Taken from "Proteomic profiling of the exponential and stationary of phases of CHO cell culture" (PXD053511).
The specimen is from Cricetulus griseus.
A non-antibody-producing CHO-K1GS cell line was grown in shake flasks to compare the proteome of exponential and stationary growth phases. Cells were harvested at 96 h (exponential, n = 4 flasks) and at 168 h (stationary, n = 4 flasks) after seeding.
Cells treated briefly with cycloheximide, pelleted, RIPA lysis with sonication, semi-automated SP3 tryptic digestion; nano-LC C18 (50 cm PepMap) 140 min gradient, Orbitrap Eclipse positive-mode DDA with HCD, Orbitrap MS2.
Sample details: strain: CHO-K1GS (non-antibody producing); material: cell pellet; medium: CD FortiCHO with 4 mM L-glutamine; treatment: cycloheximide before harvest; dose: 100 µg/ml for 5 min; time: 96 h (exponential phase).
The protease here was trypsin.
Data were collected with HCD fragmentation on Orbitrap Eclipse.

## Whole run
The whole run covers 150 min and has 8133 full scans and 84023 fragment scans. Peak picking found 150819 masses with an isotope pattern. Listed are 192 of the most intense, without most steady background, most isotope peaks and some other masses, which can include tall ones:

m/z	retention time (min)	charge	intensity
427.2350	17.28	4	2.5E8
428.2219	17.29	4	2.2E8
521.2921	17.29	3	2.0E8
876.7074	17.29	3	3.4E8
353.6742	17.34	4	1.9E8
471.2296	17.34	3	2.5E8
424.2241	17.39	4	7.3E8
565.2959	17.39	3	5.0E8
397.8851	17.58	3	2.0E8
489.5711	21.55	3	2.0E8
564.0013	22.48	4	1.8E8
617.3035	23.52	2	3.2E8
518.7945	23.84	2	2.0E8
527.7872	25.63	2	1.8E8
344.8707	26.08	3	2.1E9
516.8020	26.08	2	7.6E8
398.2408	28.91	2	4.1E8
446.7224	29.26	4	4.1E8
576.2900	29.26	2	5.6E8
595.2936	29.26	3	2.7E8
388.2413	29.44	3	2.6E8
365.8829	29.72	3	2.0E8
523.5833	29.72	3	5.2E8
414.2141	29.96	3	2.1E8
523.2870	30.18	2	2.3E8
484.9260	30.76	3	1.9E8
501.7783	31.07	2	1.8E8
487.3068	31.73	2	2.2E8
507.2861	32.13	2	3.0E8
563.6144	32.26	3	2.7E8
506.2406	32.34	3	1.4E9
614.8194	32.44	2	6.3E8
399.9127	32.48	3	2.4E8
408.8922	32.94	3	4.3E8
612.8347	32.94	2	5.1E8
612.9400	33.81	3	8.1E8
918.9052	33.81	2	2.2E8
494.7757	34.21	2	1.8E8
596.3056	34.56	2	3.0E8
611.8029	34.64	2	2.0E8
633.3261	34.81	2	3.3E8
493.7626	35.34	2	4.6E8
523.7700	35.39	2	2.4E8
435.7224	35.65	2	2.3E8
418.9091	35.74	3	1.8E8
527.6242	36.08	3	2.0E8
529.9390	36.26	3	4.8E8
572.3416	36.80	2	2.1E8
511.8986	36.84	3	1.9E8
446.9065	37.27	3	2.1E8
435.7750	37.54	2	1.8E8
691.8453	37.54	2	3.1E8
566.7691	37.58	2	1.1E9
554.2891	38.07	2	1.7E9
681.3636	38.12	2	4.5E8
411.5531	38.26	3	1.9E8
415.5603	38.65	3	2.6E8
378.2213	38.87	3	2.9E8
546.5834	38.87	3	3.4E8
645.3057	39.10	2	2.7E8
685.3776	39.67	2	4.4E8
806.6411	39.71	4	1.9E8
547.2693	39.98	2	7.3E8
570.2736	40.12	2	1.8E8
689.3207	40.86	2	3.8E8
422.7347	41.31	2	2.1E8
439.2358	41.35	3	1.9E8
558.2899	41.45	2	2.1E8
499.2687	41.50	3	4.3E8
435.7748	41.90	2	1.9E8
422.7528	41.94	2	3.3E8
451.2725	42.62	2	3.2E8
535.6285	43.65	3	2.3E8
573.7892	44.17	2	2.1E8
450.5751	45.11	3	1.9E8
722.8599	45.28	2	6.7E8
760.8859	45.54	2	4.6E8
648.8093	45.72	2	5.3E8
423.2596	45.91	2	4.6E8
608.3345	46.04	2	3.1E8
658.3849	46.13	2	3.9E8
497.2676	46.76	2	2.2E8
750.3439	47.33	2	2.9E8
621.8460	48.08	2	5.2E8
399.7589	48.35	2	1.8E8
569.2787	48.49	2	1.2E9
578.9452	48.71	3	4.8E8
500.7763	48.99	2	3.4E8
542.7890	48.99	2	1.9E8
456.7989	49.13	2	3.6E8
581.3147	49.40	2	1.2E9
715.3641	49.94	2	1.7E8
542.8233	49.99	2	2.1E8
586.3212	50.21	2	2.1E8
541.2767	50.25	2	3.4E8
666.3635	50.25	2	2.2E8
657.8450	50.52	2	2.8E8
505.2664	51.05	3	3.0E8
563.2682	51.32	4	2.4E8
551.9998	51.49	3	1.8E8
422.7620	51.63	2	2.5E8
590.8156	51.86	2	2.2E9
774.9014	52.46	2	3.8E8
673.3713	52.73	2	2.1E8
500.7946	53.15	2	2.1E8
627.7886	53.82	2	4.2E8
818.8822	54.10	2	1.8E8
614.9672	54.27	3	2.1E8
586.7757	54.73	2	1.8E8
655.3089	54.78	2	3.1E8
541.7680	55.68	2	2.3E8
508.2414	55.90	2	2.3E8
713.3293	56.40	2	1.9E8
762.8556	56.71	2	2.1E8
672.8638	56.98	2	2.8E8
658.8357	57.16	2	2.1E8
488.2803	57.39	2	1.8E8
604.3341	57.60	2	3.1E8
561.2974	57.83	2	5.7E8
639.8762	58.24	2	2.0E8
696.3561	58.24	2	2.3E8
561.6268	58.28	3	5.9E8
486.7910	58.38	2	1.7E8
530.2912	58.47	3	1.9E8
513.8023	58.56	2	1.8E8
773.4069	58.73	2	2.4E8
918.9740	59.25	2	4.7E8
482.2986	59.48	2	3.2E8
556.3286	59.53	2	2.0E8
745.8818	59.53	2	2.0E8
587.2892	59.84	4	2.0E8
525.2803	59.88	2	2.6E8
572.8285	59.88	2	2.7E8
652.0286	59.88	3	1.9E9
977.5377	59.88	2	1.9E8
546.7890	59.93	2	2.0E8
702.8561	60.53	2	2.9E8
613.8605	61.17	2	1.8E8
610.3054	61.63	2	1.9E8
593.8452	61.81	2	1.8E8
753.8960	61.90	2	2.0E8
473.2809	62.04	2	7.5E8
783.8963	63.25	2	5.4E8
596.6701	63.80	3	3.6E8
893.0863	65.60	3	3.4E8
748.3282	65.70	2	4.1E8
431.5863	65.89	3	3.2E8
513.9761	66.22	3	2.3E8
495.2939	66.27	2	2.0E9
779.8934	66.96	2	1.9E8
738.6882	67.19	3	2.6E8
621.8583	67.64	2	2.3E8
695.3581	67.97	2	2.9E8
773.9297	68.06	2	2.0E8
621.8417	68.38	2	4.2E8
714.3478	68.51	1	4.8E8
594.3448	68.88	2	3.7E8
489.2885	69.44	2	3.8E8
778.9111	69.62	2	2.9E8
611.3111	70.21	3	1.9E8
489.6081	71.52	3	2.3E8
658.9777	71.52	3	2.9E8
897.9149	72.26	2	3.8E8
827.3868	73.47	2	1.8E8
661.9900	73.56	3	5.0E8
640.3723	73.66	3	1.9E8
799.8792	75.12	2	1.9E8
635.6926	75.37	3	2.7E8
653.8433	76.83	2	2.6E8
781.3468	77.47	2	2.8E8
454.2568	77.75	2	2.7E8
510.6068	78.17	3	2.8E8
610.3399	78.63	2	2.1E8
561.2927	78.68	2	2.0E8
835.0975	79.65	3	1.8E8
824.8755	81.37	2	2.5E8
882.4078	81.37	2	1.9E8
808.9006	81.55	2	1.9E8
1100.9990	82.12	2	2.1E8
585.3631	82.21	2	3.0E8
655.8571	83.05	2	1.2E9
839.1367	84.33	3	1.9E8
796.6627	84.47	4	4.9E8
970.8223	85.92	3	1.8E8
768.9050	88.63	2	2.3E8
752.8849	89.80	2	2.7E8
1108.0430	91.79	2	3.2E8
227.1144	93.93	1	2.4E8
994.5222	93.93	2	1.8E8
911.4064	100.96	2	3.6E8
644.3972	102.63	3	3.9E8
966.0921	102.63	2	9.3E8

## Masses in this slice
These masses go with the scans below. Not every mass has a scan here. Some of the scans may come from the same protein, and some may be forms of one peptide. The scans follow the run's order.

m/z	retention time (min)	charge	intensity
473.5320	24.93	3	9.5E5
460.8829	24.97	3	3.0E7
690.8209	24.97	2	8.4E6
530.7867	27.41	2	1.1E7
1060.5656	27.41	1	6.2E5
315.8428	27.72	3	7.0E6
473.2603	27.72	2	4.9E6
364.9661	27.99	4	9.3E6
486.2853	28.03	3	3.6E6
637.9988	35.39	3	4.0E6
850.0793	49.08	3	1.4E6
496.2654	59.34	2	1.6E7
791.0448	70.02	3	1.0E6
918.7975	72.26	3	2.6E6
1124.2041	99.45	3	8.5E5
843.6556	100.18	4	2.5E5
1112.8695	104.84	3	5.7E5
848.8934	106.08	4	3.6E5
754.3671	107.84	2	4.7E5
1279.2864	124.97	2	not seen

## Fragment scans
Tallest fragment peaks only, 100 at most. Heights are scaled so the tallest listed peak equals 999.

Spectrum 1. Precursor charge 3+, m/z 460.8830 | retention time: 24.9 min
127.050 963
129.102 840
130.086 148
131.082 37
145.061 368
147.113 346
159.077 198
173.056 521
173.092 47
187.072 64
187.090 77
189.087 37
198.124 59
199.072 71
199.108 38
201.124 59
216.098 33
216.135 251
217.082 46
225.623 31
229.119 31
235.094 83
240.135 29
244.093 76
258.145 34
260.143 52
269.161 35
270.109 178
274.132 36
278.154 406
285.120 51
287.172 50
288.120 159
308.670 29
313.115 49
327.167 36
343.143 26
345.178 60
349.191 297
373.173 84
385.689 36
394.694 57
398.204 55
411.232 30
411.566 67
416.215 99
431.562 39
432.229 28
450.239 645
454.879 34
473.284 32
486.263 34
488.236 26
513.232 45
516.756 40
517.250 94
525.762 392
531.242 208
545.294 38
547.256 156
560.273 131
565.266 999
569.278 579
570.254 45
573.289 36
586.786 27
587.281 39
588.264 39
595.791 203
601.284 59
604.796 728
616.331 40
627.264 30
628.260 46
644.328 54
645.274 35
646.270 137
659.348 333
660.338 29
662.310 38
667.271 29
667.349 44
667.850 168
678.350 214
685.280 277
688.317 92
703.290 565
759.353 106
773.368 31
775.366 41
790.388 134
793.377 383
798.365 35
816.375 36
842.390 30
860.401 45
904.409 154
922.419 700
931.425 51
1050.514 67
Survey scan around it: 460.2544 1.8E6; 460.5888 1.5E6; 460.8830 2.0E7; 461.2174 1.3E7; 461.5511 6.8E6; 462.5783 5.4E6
Suggested sequence: GDASKEDIDTAMK
Posterior probability: 0.99
Close rivals: nothing close
Peaks accounted for:
y1-H2O	129.102
y1-NH3	130.086
internal-AS-CO	131.082
a2	145.061
y1	147.113
internal-AS	159.077
b2	173.056
internal-TA	173.092
internal-DA	187.072
internal-DT-CO	189.087
internal-SK-H2O	198.124
internal-DT-H2O	199.072
internal-DI-CO	201.124
a3	216.098
internal-SK	216.135
internal-DT	217.082
y4(2+)	225.623
internal-DI	229.119
internal-KE-H2O	240.135
b3	244.093
internal-KE	258.145
y2-H2O	260.143
internal-ASK-H2O	269.161
internal-DTA-H2O	270.109
y5-H2O(2+)	274.132
y2	278.154
internal-ASK	287.172
internal-DTA	288.120
b4-H2O	313.115
internal-SKE-H2O	327.167
b7-H2O(2+)	343.143
internal-SKE	345.178
y3	349.191
internal-KED	373.173
internal-ASKE	416.215
y4-H2O	432.229
y4	450.239
parent-H2O(3+)	454.879
y9-H2O(2+)	516.756
y9-NH3(2+)	517.250
y9(2+)	525.762
y5-H2O	547.256
y10-H2O(2+)	560.273
y5	565.266
y10(2+)	569.278
b6-H2O	570.254
b6	588.264
y11-H2O(2+)	595.791
y11(2+)	604.796
y6-H2O	660.338
y12(2+)	662.310
y6	678.350
b7-H2O	685.280
b7	703.290
y7-H2O	775.366
y7	793.377
b8-H2O	798.365
b8	816.375
y8-H2O	904.409
y8	922.419
y9	1050.514

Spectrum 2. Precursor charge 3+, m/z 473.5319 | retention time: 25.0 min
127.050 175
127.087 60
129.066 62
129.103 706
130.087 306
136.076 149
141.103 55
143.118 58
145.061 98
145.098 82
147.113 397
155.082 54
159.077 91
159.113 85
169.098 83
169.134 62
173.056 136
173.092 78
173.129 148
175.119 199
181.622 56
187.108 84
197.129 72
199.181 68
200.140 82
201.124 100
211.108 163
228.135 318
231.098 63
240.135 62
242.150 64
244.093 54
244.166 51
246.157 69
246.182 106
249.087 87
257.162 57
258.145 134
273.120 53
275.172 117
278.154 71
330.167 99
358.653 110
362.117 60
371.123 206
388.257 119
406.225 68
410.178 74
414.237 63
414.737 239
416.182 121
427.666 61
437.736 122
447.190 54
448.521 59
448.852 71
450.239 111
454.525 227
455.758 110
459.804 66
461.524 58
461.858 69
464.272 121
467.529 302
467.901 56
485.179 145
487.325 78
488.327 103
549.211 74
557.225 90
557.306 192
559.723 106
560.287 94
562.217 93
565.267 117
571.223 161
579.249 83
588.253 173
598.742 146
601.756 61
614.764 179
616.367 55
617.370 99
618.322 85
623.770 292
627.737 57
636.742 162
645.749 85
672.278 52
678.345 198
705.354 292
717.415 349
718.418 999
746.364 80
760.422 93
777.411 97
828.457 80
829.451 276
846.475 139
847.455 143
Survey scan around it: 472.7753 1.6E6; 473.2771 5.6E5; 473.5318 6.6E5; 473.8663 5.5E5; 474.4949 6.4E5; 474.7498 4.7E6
Relative to scan 1, the neutral mass is about 37.95 Da heavier. Recurring here: that scan's b2, b3, y1, y2, y4, y5 and y6. Shifted by that mass, divided by the ion's charge: scan 1's y11(2+) to 623.770.
Suggested sequence: GDASKEDIDTAMK with a calcium ion in place of two protons (+37.947 Da); the site is not settled
Posterior probability: 0.90
Close rivals: nothing close
Peaks accounted for:
y1-H2O	129.103
y1-NH3	130.087
a2	145.061
y1	147.113
b2	173.056
b3	244.093
y2	278.154
internal-IDT	330.167
b7-H2O(2+)	362.117
b7(2+)	371.123
y11(3+)	416.182
b8(2+)	427.666
y4	450.239
y12(3+)	454.525
parent-H2O(3+)	467.529
b9(2+)	485.179
b11-H2O(2+)	562.217
y5	565.267
b11(2+)	571.223
y10-H2O(2+)	579.249
y11-H2O(2+)	614.764
y11(2+)	623.770
b12-H2O(2+)	627.737
b12(2+)	636.742
y12-H2O(2+)	672.278
y6	678.345

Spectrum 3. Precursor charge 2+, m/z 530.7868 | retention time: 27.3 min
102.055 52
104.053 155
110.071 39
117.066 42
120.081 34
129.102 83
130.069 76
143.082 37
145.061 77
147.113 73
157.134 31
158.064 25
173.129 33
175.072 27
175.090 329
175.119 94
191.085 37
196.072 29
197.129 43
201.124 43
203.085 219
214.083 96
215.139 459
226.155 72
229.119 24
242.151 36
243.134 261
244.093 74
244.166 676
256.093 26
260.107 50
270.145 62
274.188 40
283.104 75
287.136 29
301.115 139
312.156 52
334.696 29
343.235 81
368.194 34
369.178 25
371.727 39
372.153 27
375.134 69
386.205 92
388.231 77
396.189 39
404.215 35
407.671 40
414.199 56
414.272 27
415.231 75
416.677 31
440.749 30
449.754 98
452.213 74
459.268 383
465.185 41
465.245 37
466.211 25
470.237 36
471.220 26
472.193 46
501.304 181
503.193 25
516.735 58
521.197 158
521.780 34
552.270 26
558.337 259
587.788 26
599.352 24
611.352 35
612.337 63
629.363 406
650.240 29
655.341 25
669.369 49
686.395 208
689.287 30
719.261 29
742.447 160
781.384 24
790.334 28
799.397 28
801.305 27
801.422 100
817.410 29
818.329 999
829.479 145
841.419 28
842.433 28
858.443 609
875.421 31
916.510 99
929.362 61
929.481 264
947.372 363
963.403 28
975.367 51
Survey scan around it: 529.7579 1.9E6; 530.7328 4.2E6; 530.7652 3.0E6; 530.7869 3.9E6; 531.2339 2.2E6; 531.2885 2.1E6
Suggested sequence: GSSSIQSAVPK
Posterior probability: 0.99
Close rivals: nothing close
Peaks accounted for:
a2	117.066
y1-H2O	129.102
b2	145.061
y1	147.113
b3-H2O	214.083
y2-H2O	226.155
y5-H2O(2+)	242.151
y2	244.166
internal-QSA	287.136
b4-H2O	301.115
y3	343.235
y7(2+)	371.727
internal-QSAV	386.205
b5-H2O	414.199
y4	414.272
y9-H2O(2+)	449.754
y5	501.304
parent-H2O(2+)	521.780
y6-H2O	611.352
y6-NH3	612.337
y6	629.363
y7	742.447
b9-H2O	799.397
b9	817.410
y8	829.479
y9	916.510

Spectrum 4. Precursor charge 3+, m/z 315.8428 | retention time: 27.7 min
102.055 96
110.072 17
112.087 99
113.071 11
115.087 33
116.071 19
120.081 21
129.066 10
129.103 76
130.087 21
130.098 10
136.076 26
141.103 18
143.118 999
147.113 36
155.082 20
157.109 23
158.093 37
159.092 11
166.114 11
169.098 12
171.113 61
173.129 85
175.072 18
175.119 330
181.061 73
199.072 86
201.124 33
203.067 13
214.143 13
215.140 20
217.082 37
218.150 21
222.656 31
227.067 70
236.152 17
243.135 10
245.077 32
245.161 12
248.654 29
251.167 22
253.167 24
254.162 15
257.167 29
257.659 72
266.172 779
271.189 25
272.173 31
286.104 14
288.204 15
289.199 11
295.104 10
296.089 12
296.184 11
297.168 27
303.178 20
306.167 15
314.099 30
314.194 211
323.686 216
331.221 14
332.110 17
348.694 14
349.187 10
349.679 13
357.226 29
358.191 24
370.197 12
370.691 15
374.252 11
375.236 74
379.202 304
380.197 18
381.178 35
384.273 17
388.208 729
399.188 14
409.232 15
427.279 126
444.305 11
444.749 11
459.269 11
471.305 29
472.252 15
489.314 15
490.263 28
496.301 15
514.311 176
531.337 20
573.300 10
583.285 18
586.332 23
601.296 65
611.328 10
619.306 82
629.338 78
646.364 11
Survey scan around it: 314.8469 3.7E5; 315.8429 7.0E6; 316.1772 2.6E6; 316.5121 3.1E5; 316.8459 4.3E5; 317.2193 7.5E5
Suggested sequence: GIEDSLRR
Posterior probability: 0.99
Close rivals: nothing close
Peaks accounted for:
imm E	102.055
imm R-NH3	112.087
a2	143.118
y1-H2O	157.109
y1-NH3	158.093
y2(2+)	166.114
b2	171.113
internal-SL-CO	173.129
internal-DS-CO	175.072
y1	175.119
internal-SL	201.124
internal-DS	203.067
y3-NH3(2+)	214.143
internal-IE-CO	215.140
internal-ED-CO	217.082
y3(2+)	222.656
internal-ED-H2O	227.067
internal-IE	243.135
internal-ED	245.077
y4-H2O(2+)	257.167
y4-NH3(2+)	257.659
y4(2+)	266.172
internal-EDS-H2O	314.099
y2-NH3	314.194
y5(2+)	323.686
y2	331.221
internal-EDS	332.110
internal-SLR	357.226
y6-H2O(2+)	379.202
y6(2+)	388.208
y3-NH3	427.279
y3	444.305
y7(2+)	444.749
internal-DSLR	472.252
y4-NH3	514.311
y4	531.337
y5-NH3	629.338
y5	646.364

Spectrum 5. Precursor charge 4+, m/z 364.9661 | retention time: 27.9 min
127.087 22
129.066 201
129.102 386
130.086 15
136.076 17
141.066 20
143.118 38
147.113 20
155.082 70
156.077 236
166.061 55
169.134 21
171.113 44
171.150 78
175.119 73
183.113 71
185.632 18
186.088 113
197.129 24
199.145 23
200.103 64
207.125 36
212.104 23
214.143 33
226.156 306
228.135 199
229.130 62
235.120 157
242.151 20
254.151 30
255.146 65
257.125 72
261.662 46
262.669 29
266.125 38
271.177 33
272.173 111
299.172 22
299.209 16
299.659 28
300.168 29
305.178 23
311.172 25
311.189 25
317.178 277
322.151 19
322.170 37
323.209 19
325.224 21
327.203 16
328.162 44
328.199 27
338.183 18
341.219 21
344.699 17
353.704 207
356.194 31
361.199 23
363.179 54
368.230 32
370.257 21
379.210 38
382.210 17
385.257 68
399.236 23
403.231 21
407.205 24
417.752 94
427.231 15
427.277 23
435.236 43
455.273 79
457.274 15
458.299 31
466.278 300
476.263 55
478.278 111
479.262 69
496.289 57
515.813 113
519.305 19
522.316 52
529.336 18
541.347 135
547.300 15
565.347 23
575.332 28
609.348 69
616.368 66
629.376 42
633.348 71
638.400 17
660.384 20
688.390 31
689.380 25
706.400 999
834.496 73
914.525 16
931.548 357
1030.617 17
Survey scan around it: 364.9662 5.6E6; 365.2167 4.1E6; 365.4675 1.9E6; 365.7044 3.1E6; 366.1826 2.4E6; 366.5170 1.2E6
Suggested sequence: AGAGAVVPKPSHLPR
Posterior probability: 0.99
Close rivals: nothing close
Peaks accounted for:
b2	129.066
internal-AV-CO	143.118
internal-VP-CO	169.134
internal-AV	171.113
internal-VV-CO	171.150
y1	175.119
internal-GAG	186.088
internal-VP	197.129
internal-VV	199.145
b3	200.103
internal-PK	226.156
internal-GAV	228.135
a4	229.130
y2-NH3	255.146
b4	257.125
y4(2+)	261.662
y2	272.173
internal-AGAV	299.172
a5	300.168
y5(2+)	305.178
y8(3+)	311.189
internal-PSH	322.151
internal-PKP	323.209
internal-VPK	325.224
internal-GAVV	327.203
b5	328.162
internal-SHL	338.183
y6-H2O(2+)	344.699
y6(2+)	353.704
y3-NH3	368.230
y3	385.257
a6	399.236
y7(2+)	417.752
b6	427.231
internal-PSHL	435.236
y8-H2O(2+)	457.274
y8(2+)	466.278
y9(2+)	515.813
y4	522.316
internal-PKPSH	547.300
y10(2+)	565.347
y5	609.348
y12(2+)	629.376
internal-PKPSHL	660.384
y6-H2O	688.390
y6-NH3	689.380
y6	706.400
y7	834.496
y8-NH3	914.525
y8	931.548
y9	1030.617

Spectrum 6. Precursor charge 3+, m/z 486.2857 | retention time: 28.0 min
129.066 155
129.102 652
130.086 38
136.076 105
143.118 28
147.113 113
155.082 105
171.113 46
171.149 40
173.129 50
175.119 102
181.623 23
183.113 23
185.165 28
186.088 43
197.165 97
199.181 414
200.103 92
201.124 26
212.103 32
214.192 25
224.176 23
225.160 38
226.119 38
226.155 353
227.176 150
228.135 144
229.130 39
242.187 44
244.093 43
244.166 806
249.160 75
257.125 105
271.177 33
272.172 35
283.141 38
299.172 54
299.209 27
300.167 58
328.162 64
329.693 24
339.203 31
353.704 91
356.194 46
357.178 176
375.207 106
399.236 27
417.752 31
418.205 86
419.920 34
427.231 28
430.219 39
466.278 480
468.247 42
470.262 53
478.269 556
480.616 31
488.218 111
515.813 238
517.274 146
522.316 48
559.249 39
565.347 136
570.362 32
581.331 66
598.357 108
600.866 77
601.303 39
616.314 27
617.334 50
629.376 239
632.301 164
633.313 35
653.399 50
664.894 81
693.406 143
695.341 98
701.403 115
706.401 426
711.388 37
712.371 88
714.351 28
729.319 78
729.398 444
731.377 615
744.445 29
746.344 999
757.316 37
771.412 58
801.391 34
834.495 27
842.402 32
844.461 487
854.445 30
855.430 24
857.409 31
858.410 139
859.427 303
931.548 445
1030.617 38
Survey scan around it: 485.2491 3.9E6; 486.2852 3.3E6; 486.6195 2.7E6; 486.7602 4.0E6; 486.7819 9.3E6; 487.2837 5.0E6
The same neutral mass as scan 5, in a different charge state and at about the same time. The peaks in common include that scan's y7, y7(2+), y8, y8(2+), y9, y9(2+), y10(2+) and y12(2+).
Suggested sequence: AGAGAVVPKPSHLPR
Posterior probability: 0.99
Close rivals: nothing close
Peaks accounted for:
b2	129.066
y1	175.119
internal-GAG	186.088
b3	200.103
internal-GAV	228.135
a4	229.130
b4	257.125
y2	272.172
internal-AGAV	299.172
a5	300.167
b5	328.162
y6(2+)	353.704
a6	399.236
y7(2+)	417.752
y12(3+)	419.920
b6	427.231
y8(2+)	466.278
y9(2+)	515.813
y4	522.316
y10(2+)	565.347
y11(2+)	600.866
y12(2+)	629.376
y13(2+)	664.894
y14(2+)	693.406
y6	706.401
y7	834.495
y8	931.548
y9	1030.617
Probable co-eluting peptide: KINELMPK, charge 2, m/z 486.78; its peaks: y1 147.113, b2 242.187, y2 244.166, y3 375.207, b5 598.357, y5 617.334, b6 729.398, y6 731.377, y7 844.461

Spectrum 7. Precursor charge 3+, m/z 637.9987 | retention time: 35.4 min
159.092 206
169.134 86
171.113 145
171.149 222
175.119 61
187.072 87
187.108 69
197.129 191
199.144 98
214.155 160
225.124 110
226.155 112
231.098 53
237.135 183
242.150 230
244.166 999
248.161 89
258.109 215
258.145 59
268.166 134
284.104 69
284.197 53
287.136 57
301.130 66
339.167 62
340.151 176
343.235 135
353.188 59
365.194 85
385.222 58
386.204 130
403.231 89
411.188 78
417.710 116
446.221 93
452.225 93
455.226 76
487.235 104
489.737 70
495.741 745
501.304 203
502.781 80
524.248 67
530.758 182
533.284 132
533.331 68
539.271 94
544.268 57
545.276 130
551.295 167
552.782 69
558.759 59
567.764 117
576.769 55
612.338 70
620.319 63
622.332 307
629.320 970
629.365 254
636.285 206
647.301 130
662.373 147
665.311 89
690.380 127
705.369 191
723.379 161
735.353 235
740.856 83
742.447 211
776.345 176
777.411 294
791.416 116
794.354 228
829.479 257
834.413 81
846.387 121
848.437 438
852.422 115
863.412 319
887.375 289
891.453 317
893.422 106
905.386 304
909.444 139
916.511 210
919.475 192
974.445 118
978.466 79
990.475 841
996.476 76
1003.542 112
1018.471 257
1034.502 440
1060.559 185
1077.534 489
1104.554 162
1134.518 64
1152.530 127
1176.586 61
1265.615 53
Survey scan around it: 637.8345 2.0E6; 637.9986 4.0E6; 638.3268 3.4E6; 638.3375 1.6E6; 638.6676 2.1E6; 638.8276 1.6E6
Against scan 3, the neutral mass is about 851.42 Da heavier. Recurring here: scan 3's y2, y3, y5, y6, y7, y8 and y9. Shifted by that mass: that scan's b2 to 996.476 (b10 here).
Suggested sequence: VHQSVATEGSSSIQSAVPK
Posterior probability: 0.99
Close rivals: nothing close
Peaks accounted for:
y2-H2O	226.155
b2	237.135
y5-H2O(2+)	242.150
y2	244.166
internal-SVA	258.145
internal-AVP	268.166
internal-QSA	287.136
y3	343.235
b7-H2O(2+)	353.188
b3	365.194
internal-QSVA	386.204
b8-H2O(2+)	417.710
b9-H2O(2+)	446.221
b4	452.225
b9(2+)	455.226
b10-H2O(2+)	489.737
y5	501.304
b5-H2O	533.284
b5	551.295
b12-H2O(2+)	576.769
y6-NH3	612.338
b6	622.332
y6	629.365
b7-H2O	705.369
b7	723.379
b15-H2O(2+)	740.856
y7	742.447
y8	829.479
b8-H2O	834.413
b8	852.422
b9	909.444
y9	916.511
b10-H2O	978.466
b10	996.476
y10	1003.542
y11	1060.559
b12-H2O	1152.530
b13-H2O	1265.615

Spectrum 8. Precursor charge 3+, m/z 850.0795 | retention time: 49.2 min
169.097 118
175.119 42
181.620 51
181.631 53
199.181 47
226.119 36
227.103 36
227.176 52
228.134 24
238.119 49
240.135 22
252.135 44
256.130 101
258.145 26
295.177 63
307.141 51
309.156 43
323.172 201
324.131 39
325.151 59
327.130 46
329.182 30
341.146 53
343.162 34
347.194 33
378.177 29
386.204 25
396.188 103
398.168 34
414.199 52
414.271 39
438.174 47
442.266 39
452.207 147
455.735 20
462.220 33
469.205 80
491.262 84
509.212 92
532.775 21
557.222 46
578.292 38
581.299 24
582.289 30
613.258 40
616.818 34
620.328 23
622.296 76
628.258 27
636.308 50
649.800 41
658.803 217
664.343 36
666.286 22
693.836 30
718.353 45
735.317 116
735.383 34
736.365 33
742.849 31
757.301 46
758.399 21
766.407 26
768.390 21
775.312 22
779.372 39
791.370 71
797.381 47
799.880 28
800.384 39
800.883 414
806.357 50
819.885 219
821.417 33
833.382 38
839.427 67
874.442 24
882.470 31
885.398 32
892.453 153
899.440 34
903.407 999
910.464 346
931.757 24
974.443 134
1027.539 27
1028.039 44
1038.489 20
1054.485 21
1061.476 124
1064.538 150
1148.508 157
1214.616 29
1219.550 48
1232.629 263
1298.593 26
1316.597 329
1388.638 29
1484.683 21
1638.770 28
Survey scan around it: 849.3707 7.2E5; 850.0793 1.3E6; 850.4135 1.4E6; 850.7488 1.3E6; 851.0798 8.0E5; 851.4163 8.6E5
Suggested sequence: unidentified

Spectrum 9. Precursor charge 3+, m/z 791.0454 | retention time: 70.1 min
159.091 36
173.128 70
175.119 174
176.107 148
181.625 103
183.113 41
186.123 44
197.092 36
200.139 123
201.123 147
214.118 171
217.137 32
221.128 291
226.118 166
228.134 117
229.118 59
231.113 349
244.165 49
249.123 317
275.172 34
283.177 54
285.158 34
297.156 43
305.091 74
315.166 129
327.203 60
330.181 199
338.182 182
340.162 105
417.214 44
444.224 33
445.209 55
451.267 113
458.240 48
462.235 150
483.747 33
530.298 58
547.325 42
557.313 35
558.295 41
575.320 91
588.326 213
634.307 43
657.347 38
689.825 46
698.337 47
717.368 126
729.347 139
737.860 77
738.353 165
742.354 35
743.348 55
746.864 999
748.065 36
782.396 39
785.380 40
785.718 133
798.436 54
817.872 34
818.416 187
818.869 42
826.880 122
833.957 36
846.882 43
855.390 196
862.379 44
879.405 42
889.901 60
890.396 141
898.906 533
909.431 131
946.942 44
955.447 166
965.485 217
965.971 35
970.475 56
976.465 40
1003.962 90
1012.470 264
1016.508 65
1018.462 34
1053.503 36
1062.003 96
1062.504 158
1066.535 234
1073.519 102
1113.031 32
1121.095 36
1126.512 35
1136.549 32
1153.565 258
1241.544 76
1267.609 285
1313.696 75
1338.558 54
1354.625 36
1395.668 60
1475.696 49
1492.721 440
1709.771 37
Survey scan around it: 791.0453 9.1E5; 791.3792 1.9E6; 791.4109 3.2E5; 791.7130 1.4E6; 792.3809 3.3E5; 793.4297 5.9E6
Suggested sequence: FTVNLSGC(+57.02)PQNSTFTEHLYR
Posterior probability: 0.99
Close rivals: nothing close
Peaks accounted for:
internal-TV-CO	173.128
y1	175.119
internal-TV-H2O	183.113
internal-VN-CO	186.123
internal-NL-CO	200.139
internal-TV	201.123
internal-VN	214.118
a2	221.128
internal-PQ	226.118
internal-NL	228.134
b2-H2O	231.113
b2	249.123
internal-TVN-H2O	297.156
internal-SGC(+57.02)	305.091
internal-TVN	315.166
internal-VNL	327.203
b3-H2O	330.181
y2	338.182
internal-PQN	340.162
b4-H2O	444.224
b4-NH3	445.209
y3	451.267
b4	462.235
a5	547.325
b5-H2O	557.313
b5-NH3	558.295
b5	575.320
y4	588.326
y10(2+)	634.307
y11-NH3(2+)	689.825
y11(2+)	698.337
y5	717.368
y12-H2O(2+)	737.860
y12-NH3(2+)	738.353
y12(2+)	746.864
y13-H2O(2+)	817.872
y6	818.416
y13(2+)	826.880
y14-NH3(2+)	846.882
y14(2+)	855.390
b8-NH3	862.379
b8	879.405
y15-H2O(2+)	889.901
y15-NH3(2+)	890.396
y15(2+)	898.906
y16-NH3(2+)	946.942
y16(2+)	955.447
y7	965.485
b9	976.465
y17-NH3(2+)	1003.962
y17(2+)	1012.470
y18(2+)	1062.003
y18(2+) isotope	1062.504
y8	1066.535
y9-NH3	1136.549
y9	1153.565
y10	1267.609
y11	1395.668
y12-NH3	1475.696
y12	1492.721
y14	1709.771

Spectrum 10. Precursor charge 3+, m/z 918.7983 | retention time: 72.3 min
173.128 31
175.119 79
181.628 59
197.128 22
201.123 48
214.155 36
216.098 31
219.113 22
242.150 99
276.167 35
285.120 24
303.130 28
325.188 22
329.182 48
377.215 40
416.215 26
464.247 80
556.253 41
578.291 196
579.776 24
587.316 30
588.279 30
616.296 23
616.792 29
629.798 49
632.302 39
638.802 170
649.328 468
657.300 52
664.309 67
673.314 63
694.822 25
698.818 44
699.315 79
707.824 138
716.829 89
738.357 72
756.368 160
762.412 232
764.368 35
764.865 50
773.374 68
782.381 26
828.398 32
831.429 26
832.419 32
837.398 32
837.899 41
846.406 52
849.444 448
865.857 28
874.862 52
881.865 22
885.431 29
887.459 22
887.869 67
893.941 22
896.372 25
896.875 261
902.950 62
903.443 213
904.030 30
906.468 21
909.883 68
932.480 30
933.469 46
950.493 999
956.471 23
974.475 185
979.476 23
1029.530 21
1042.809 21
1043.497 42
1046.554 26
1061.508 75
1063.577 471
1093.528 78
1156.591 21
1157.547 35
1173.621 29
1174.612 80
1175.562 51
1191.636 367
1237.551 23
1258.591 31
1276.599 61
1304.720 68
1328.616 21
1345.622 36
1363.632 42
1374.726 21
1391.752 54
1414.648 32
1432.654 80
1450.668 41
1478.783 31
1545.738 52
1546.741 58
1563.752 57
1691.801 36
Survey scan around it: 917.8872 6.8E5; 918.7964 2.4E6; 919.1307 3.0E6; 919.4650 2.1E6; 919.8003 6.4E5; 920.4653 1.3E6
Suggested sequence: FAAEHTVFASNTSSLQITSIANSTTR
Posterior probability: 0.99
Close rivals: nothing close
Peaks accounted for:
internal-TV-CO	173.128
y1	175.119
internal-TV	201.123
internal-LQ-CO	214.155
internal-NT	216.098
b2	219.113
internal-LQ	242.150
y2	276.167
internal-SNT-H2O	285.120
internal-SNT	303.130
internal-SLQ	329.182
y3	377.215
internal-SSLQ	416.215
y4	464.247
b5	556.253
y5	578.291
y11-H2O(2+)	587.316
b11(2+)	588.279
b12-H2O(2+)	629.798
y6-NH3	632.302
b12(2+)	638.802
y6	649.328
b6	657.300
b13-H2O(2+)	673.314
b14-H2O(2+)	716.829
b7-H2O	738.357
b7	756.368
y7	762.412
b15-H2O(2+)	773.374
b15(2+)	782.381
y8-H2O	831.429
y8-NH3	832.419
b16-H2O(2+)	837.398
b16-NH3(2+)	837.899
b16(2+)	846.406
y8	849.444
b8-H2O	885.431
b17-H2O(2+)	893.941
b17(2+)	902.950
b8	903.443
y9-H2O	932.480
y9-NH3	933.469
y9	950.493
b9-H2O	956.471
b9	974.475
b10-H2O	1043.497
y10-NH3	1046.554
b10	1061.508
y10	1063.577
b11-H2O	1157.547
y11-H2O	1173.621
y11-NH3	1174.612
y11	1191.636
b12-H2O	1258.591
b12	1276.599
y12	1304.720
b13-H2O	1345.622
b13	1363.632
y13-NH3	1374.726
y13	1391.752
b14-H2O	1432.654
b14	1450.668
y14	1478.783
b15-H2O	1545.738
b15-H2O isotope	1546.741
b15	1563.752
b16	1691.801

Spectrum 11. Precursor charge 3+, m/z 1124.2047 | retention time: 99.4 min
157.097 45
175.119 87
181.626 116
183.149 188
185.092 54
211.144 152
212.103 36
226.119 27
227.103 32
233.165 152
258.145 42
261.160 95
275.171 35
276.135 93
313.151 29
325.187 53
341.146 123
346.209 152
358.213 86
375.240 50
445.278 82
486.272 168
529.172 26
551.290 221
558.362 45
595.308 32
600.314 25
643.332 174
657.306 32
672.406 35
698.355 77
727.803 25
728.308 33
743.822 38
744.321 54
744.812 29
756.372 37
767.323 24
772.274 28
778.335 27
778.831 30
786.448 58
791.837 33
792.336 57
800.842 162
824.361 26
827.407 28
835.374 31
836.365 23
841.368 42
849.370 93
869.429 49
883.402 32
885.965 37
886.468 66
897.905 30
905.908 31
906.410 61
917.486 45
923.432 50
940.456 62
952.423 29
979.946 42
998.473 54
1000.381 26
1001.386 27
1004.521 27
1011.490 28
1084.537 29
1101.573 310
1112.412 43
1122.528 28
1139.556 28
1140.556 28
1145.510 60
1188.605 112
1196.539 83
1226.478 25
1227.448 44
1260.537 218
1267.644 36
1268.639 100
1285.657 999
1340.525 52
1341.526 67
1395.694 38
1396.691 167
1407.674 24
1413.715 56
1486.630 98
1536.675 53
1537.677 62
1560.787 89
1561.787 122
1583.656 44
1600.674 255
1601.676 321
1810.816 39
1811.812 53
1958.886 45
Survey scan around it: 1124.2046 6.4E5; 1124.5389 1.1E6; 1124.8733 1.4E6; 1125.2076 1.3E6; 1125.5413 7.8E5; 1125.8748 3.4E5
Suggested sequence: FILDGWHEM(+15.99)DPENPLFQPSPSMNNLVAQK
Posterior probability: 0.99
Close rivals: nothing close
Peaks accounted for:
internal-PS-CO	157.097
internal-PL-CO	183.149
internal-PS	185.092
internal-PL	211.144
internal-NP	212.103
internal-QP	226.119
internal-PE	227.103
a2	233.165
y2-NH3	258.145
b2	261.160
y2	275.171
internal-FQ	276.135
internal-QPS	313.151
internal-NPL	325.187
internal-PEN	341.146
y3	346.209
internal-PLF	358.213
y4	445.278
internal-PLFQ	486.272
internal-HEM(+15.99)D	529.172
y10(2+)	551.290
y5	558.362
y12(2+)	643.332
internal-PSMNNL	657.306
y6	672.406
y13-H2O(2+)	698.355
b12(2+)	743.822
b12(2+) isotope	744.321
y7	786.448
b13-H2O(2+)	791.837
b13-NH3(2+)	792.336
b13(2+)	800.842
b14(2+)	849.370
b7	869.429
y16(2+)	885.965
y16(2+) isotope	886.468
b15(2+)	905.908
b15(2+) isotope	906.410
y8	917.486
b8	998.473
y9	1004.521
y10	1101.573
b9	1145.510
y11	1188.605
b10-CH4SO	1196.539
b10	1260.537
y12-H2O	1267.644
y12-NH3	1268.639
y12	1285.657
y13-H2O	1395.694
y13-NH3	1396.691
y13	1413.715
b12	1486.630
b13-CH4SO	1536.675
b13-CH4SO isotope	1537.677
y14	1560.787
y14 isotope	1561.787
b13-NH3	1583.656
b13	1600.674
b13 isotope	1601.676
b15	1810.816
b15 isotope	1811.812

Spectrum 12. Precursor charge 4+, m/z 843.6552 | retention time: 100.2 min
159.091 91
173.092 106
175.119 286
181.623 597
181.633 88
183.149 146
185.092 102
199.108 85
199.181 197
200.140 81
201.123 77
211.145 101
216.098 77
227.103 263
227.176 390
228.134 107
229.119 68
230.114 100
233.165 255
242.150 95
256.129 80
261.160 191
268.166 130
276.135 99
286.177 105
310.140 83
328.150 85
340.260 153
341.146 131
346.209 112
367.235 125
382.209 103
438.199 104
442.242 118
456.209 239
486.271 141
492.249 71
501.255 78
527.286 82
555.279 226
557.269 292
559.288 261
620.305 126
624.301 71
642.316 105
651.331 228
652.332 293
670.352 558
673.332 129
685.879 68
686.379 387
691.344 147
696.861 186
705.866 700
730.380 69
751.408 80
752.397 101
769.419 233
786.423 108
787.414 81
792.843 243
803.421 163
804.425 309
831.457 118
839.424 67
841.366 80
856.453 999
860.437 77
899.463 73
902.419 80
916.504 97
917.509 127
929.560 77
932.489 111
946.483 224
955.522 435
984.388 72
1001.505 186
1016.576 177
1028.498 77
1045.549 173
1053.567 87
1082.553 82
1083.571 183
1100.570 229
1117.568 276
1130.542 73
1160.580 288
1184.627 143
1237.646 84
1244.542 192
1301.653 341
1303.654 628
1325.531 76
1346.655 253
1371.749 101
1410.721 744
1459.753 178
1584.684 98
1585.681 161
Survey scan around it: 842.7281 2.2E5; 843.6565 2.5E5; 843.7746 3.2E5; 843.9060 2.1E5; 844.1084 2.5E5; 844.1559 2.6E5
Suggested sequence: FILDGWHEMDPENPLFQPSPSM(+15.99)NNLVAQK via the M+1 peak
Posterior probability: 0.75
Close rivals: FILDGWHEMDPENPLFQPSP(+15.99)SMNNLVAQK via the M+1 peak [0.15]
These differ only in where the modification sits.
Peaks accounted for (top candidate):
imm W	159.091
a2	233.165
b2	261.160
y3	346.209
y10-CH4SO(2+)	527.286
y10(2+)	559.288
y12(2+)	651.331
y7-NH3	769.419
b13(2+)	792.843
b14(2+)	841.366
y10-CH4SO	1053.567
y10	1117.568
b10	1244.542
y12	1301.653
b13	1584.684
b13 isotope	1585.681

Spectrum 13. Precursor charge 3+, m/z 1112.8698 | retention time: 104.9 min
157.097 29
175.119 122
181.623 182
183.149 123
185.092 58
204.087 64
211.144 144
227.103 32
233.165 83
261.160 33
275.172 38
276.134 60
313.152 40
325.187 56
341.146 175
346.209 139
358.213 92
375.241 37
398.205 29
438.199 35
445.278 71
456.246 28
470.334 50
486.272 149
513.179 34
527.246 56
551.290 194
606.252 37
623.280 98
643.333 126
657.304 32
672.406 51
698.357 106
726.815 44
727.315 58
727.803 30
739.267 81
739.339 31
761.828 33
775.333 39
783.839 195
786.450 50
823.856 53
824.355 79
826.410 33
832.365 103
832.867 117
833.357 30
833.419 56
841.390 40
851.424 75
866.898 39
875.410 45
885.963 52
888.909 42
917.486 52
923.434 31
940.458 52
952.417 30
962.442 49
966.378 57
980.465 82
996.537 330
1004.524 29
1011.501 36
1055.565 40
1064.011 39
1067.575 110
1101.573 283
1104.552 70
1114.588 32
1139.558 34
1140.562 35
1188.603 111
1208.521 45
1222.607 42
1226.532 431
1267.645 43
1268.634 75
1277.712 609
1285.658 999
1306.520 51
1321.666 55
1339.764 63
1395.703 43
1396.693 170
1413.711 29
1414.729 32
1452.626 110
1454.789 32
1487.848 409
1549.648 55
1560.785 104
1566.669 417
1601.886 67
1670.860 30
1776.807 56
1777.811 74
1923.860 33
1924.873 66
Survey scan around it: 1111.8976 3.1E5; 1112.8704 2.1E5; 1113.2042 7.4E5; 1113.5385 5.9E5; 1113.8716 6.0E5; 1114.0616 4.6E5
Against scan 11, this peptide measures about 34.00 Da lighter. Shared peaks include that scan's y10, y10(2+), y11, y12, y12(2+), y13, y14 and y16(2+). Moved by the same mass, divided by the ion's charge: that scan's b10 to 1226.532, b12 to 1452.626, b12(2+) to 726.815, b13 to 1566.669, b13(2+) to 783.839.
Suggested sequence: FILD(-18.01)GWHEMDPENPLFQPSPSMNNLVAQK
Posterior probability: 0.80
Close rivals: none of these [0.20]
Peaks accounted for:
internal-PS-CO	157.097
internal-PL-CO	183.149
internal-PS	185.092
internal-PL	211.144
internal-PE	227.103
a2	233.165
b2	261.160
y2	275.172
internal-FQ	276.134
internal-QPS	313.152
internal-NPL	325.187
internal-PEN	341.146
y3	346.209
internal-PLF	358.213
internal-PENP	438.199
y4	445.278
internal-PLFQ	486.272
internal-HEMD	513.179
y10(2+)	551.290
y12(2+)	643.333
internal-PSMNNL	657.304
y6	672.406
y13-H2O(2+)	698.357
b12(2+)	726.815
b12(2+) isotope	727.315
b13-NH3(2+)	775.333
b13(2+)	783.839
y7	786.450
b14-NH3(2+)	823.856
b14-NH3(2+) isotope	824.355
b14(2+)	832.365
b14(2+) isotope	832.867
b7	851.424
y16(2+)	885.963
b15(2+)	888.909
y8	917.486
b16(2+)	962.442
b8	980.465
y9	1004.524
y10	1101.573
y20-H2O(2+)	1104.552
y11	1188.603
b10-H2O	1208.521
b10	1226.532
y12-H2O	1267.645
y12-NH3	1268.634
y12	1285.658
y13-H2O	1395.703
y13-NH3	1396.693
y13	1413.711
b12	1452.626
b13-NH3	1549.648
y14	1560.785
b13	1566.669
b15	1776.807
b15 isotope	1777.811
b16	1923.860
b16 isotope	1924.873

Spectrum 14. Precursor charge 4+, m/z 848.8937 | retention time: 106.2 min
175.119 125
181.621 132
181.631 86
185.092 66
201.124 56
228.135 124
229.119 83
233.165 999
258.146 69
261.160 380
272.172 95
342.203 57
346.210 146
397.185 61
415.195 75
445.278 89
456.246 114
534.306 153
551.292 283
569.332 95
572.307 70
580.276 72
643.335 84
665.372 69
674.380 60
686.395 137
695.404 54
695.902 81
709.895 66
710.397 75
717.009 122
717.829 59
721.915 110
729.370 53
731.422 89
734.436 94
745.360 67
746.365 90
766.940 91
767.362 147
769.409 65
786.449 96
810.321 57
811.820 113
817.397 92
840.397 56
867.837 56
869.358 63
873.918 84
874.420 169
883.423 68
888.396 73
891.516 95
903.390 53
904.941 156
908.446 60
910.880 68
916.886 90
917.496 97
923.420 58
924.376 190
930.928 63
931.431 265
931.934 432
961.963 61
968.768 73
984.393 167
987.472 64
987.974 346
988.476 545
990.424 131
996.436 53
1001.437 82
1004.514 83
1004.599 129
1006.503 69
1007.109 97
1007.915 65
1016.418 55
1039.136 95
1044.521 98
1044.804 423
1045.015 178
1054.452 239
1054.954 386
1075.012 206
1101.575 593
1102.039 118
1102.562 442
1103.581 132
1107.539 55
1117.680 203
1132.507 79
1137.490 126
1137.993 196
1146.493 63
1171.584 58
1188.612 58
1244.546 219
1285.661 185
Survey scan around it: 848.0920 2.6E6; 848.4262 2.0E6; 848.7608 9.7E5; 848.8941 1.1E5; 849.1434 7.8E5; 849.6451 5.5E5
Relative to scan 11, this peptide measures about 21.95 Da heavier. Recurring here: that scan's y7, y8, y9, y10, y10(2+), y11, y12 and y12(2+). Shifted by that mass, divided by the ion's charge: scan 11's b13(2+) to 811.820, b15(2+) to 916.886.
Suggested sequence: FILDGWHEMDPENPLFQPSPSMNNLVAQK and a calcium ion in place of two protons (+37.947 Da), position not fixed by the fragments
Posterior probability: 0.90
Close rivals: nothing close
Peaks accounted for:
a2	233.165
y2-NH3	258.146
b2	261.160
internal-ILD	342.203
y3	346.210
y4	445.278
y10(2+)	551.292
y12(2+)	643.335
y7	786.449
b13(2+)	811.820
b15(2+)	916.886
y8	917.496
y25(3+)	968.768
b16(2+)	990.424
y9	1004.514
y26(3+)	1007.109
y27(3+)	1044.804
b17(2+)	1054.452
b17(2+) isotope	1054.954
y19(2+)	1075.012
y10	1101.575
b19-H2O(2+)	1137.490
b19-H2O(2+) isotope	1137.993
b19(2+)	1146.493
y11-NH3	1171.584
y11	1188.612
b10	1244.546
y12	1285.661

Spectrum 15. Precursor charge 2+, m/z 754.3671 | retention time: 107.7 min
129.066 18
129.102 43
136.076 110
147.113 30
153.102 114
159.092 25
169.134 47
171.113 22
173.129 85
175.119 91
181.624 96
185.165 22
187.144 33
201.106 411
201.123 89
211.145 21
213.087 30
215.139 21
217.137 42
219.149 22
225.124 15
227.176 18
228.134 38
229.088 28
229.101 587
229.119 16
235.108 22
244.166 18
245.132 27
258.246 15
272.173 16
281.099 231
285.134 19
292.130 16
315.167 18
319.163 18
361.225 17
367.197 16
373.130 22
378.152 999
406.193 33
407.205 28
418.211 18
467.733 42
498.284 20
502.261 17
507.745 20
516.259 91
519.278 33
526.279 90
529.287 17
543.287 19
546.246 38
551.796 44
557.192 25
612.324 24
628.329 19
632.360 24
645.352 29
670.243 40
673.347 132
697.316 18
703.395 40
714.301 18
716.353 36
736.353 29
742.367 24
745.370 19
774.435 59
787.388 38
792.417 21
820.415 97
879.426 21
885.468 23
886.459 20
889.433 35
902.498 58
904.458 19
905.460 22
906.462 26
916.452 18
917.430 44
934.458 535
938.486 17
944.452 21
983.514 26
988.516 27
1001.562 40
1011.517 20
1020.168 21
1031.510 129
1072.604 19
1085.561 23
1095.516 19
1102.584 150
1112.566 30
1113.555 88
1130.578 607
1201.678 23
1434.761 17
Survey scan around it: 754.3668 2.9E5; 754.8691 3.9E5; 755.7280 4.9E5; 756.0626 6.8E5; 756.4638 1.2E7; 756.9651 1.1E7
Suggested sequence: FAGLHFFNPVPMM
Posterior probability: 0.99
Close rivals: nothing close
Peaks accounted for:
internal-AG	129.066
internal-GL	171.113
internal-PM-CO	201.106
internal-PM	229.101
y2	281.099
internal-HF	285.134
y3	378.152
b8(2+)	467.733
a5	498.284
b9-NH3(2+)	507.745
b9(2+)	516.259
b5	526.279
internal-HFFN	546.246
a6	645.352
b6	673.347
a7	792.417
b7	820.415
a8	906.462
b8-H2O	916.452
b8-NH3	917.430
b8	934.458
b9	1031.510
a10	1102.584
b10-H2O	1112.566
b10-NH3	1113.555
b10	1130.578

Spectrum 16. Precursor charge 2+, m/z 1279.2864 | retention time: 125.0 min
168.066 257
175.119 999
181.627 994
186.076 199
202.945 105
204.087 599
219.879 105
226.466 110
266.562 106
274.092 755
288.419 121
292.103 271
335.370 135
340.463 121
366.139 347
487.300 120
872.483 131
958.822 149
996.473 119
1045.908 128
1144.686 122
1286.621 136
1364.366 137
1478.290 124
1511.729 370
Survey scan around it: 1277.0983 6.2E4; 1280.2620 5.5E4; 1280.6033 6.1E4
Suggested sequence: not identified

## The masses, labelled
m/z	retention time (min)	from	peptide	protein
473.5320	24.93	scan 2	GDASKEDIDTAMK, carrying a calcium ion in place of two protons (+37.947 Da) at an undetermined site	Hadh
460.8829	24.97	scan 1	GDASKEDIDTAMK	Hadh
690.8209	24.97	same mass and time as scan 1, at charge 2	GDASKEDIDTAMK	Hadh
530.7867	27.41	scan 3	GSSSIQSAVPK	Ndufs7
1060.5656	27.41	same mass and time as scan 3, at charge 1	GSSSIQSAVPK	Ndufs7
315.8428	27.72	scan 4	GIEDSLRR	Hadh
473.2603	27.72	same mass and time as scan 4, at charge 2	GIEDSLRR	Hadh
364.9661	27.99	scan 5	AGAGAVVPKPSHLPR	Ndufs7
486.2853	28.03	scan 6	AGAGAVVPKPSHLPR	Ndufs7
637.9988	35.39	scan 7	VHQSVATEGSSSIQSAVPK	Ndufs7
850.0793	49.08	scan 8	unknown	-
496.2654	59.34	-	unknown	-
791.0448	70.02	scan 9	FTVNLSGC(+57.02)PQNSTFTEHLYR	Mcmbp
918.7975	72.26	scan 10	FAAEHTVFASNTSSLQITSIANSTTR	Hadh
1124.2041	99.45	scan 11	FILDGWHEM(+15.99)DPENPLFQPSPSMNNLVAQK	Hadh
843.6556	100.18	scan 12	FILDGWHEMDPENPLFQPSPSM(+15.99)NNLVAQK via the M+1 peak (site uncertain)	Hadh
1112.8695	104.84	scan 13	FILD(-18.01)GWHEMDPENPLFQPSPSMNNLVAQK (uncertain)	Hadh, if the peptide is right
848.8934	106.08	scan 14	FILDGWHEMDPENPLFQPSPSMNNLVAQK, carrying a calcium ion in place of two protons (+37.947 Da) at an undetermined site	Hadh
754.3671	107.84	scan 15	FAGLHFFNPVPMM	Hadh
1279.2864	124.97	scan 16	unknown	-

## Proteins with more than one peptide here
- Scans 1, 2, 4, 10, 11, 12, 14 and 15: 5 peptides of Hydroxyacyl-coenzyme A dehydrogenase, mitochondrial (Hadh, A0A9J7F9H9). These scans cover residues 69-76, 137-162, 166-178, 237-249 and 272-300 of its 314 residues. Scan 13 may belong here too.
- Scans 3, 5, 6 and 7: 3 peptides of NADH dehydrogenase [ubiquinone] iron-sulfur protein 7, mitochondrial (Ndufs7, G3HF74). These scans cover residues 30-63 of its 219 residues.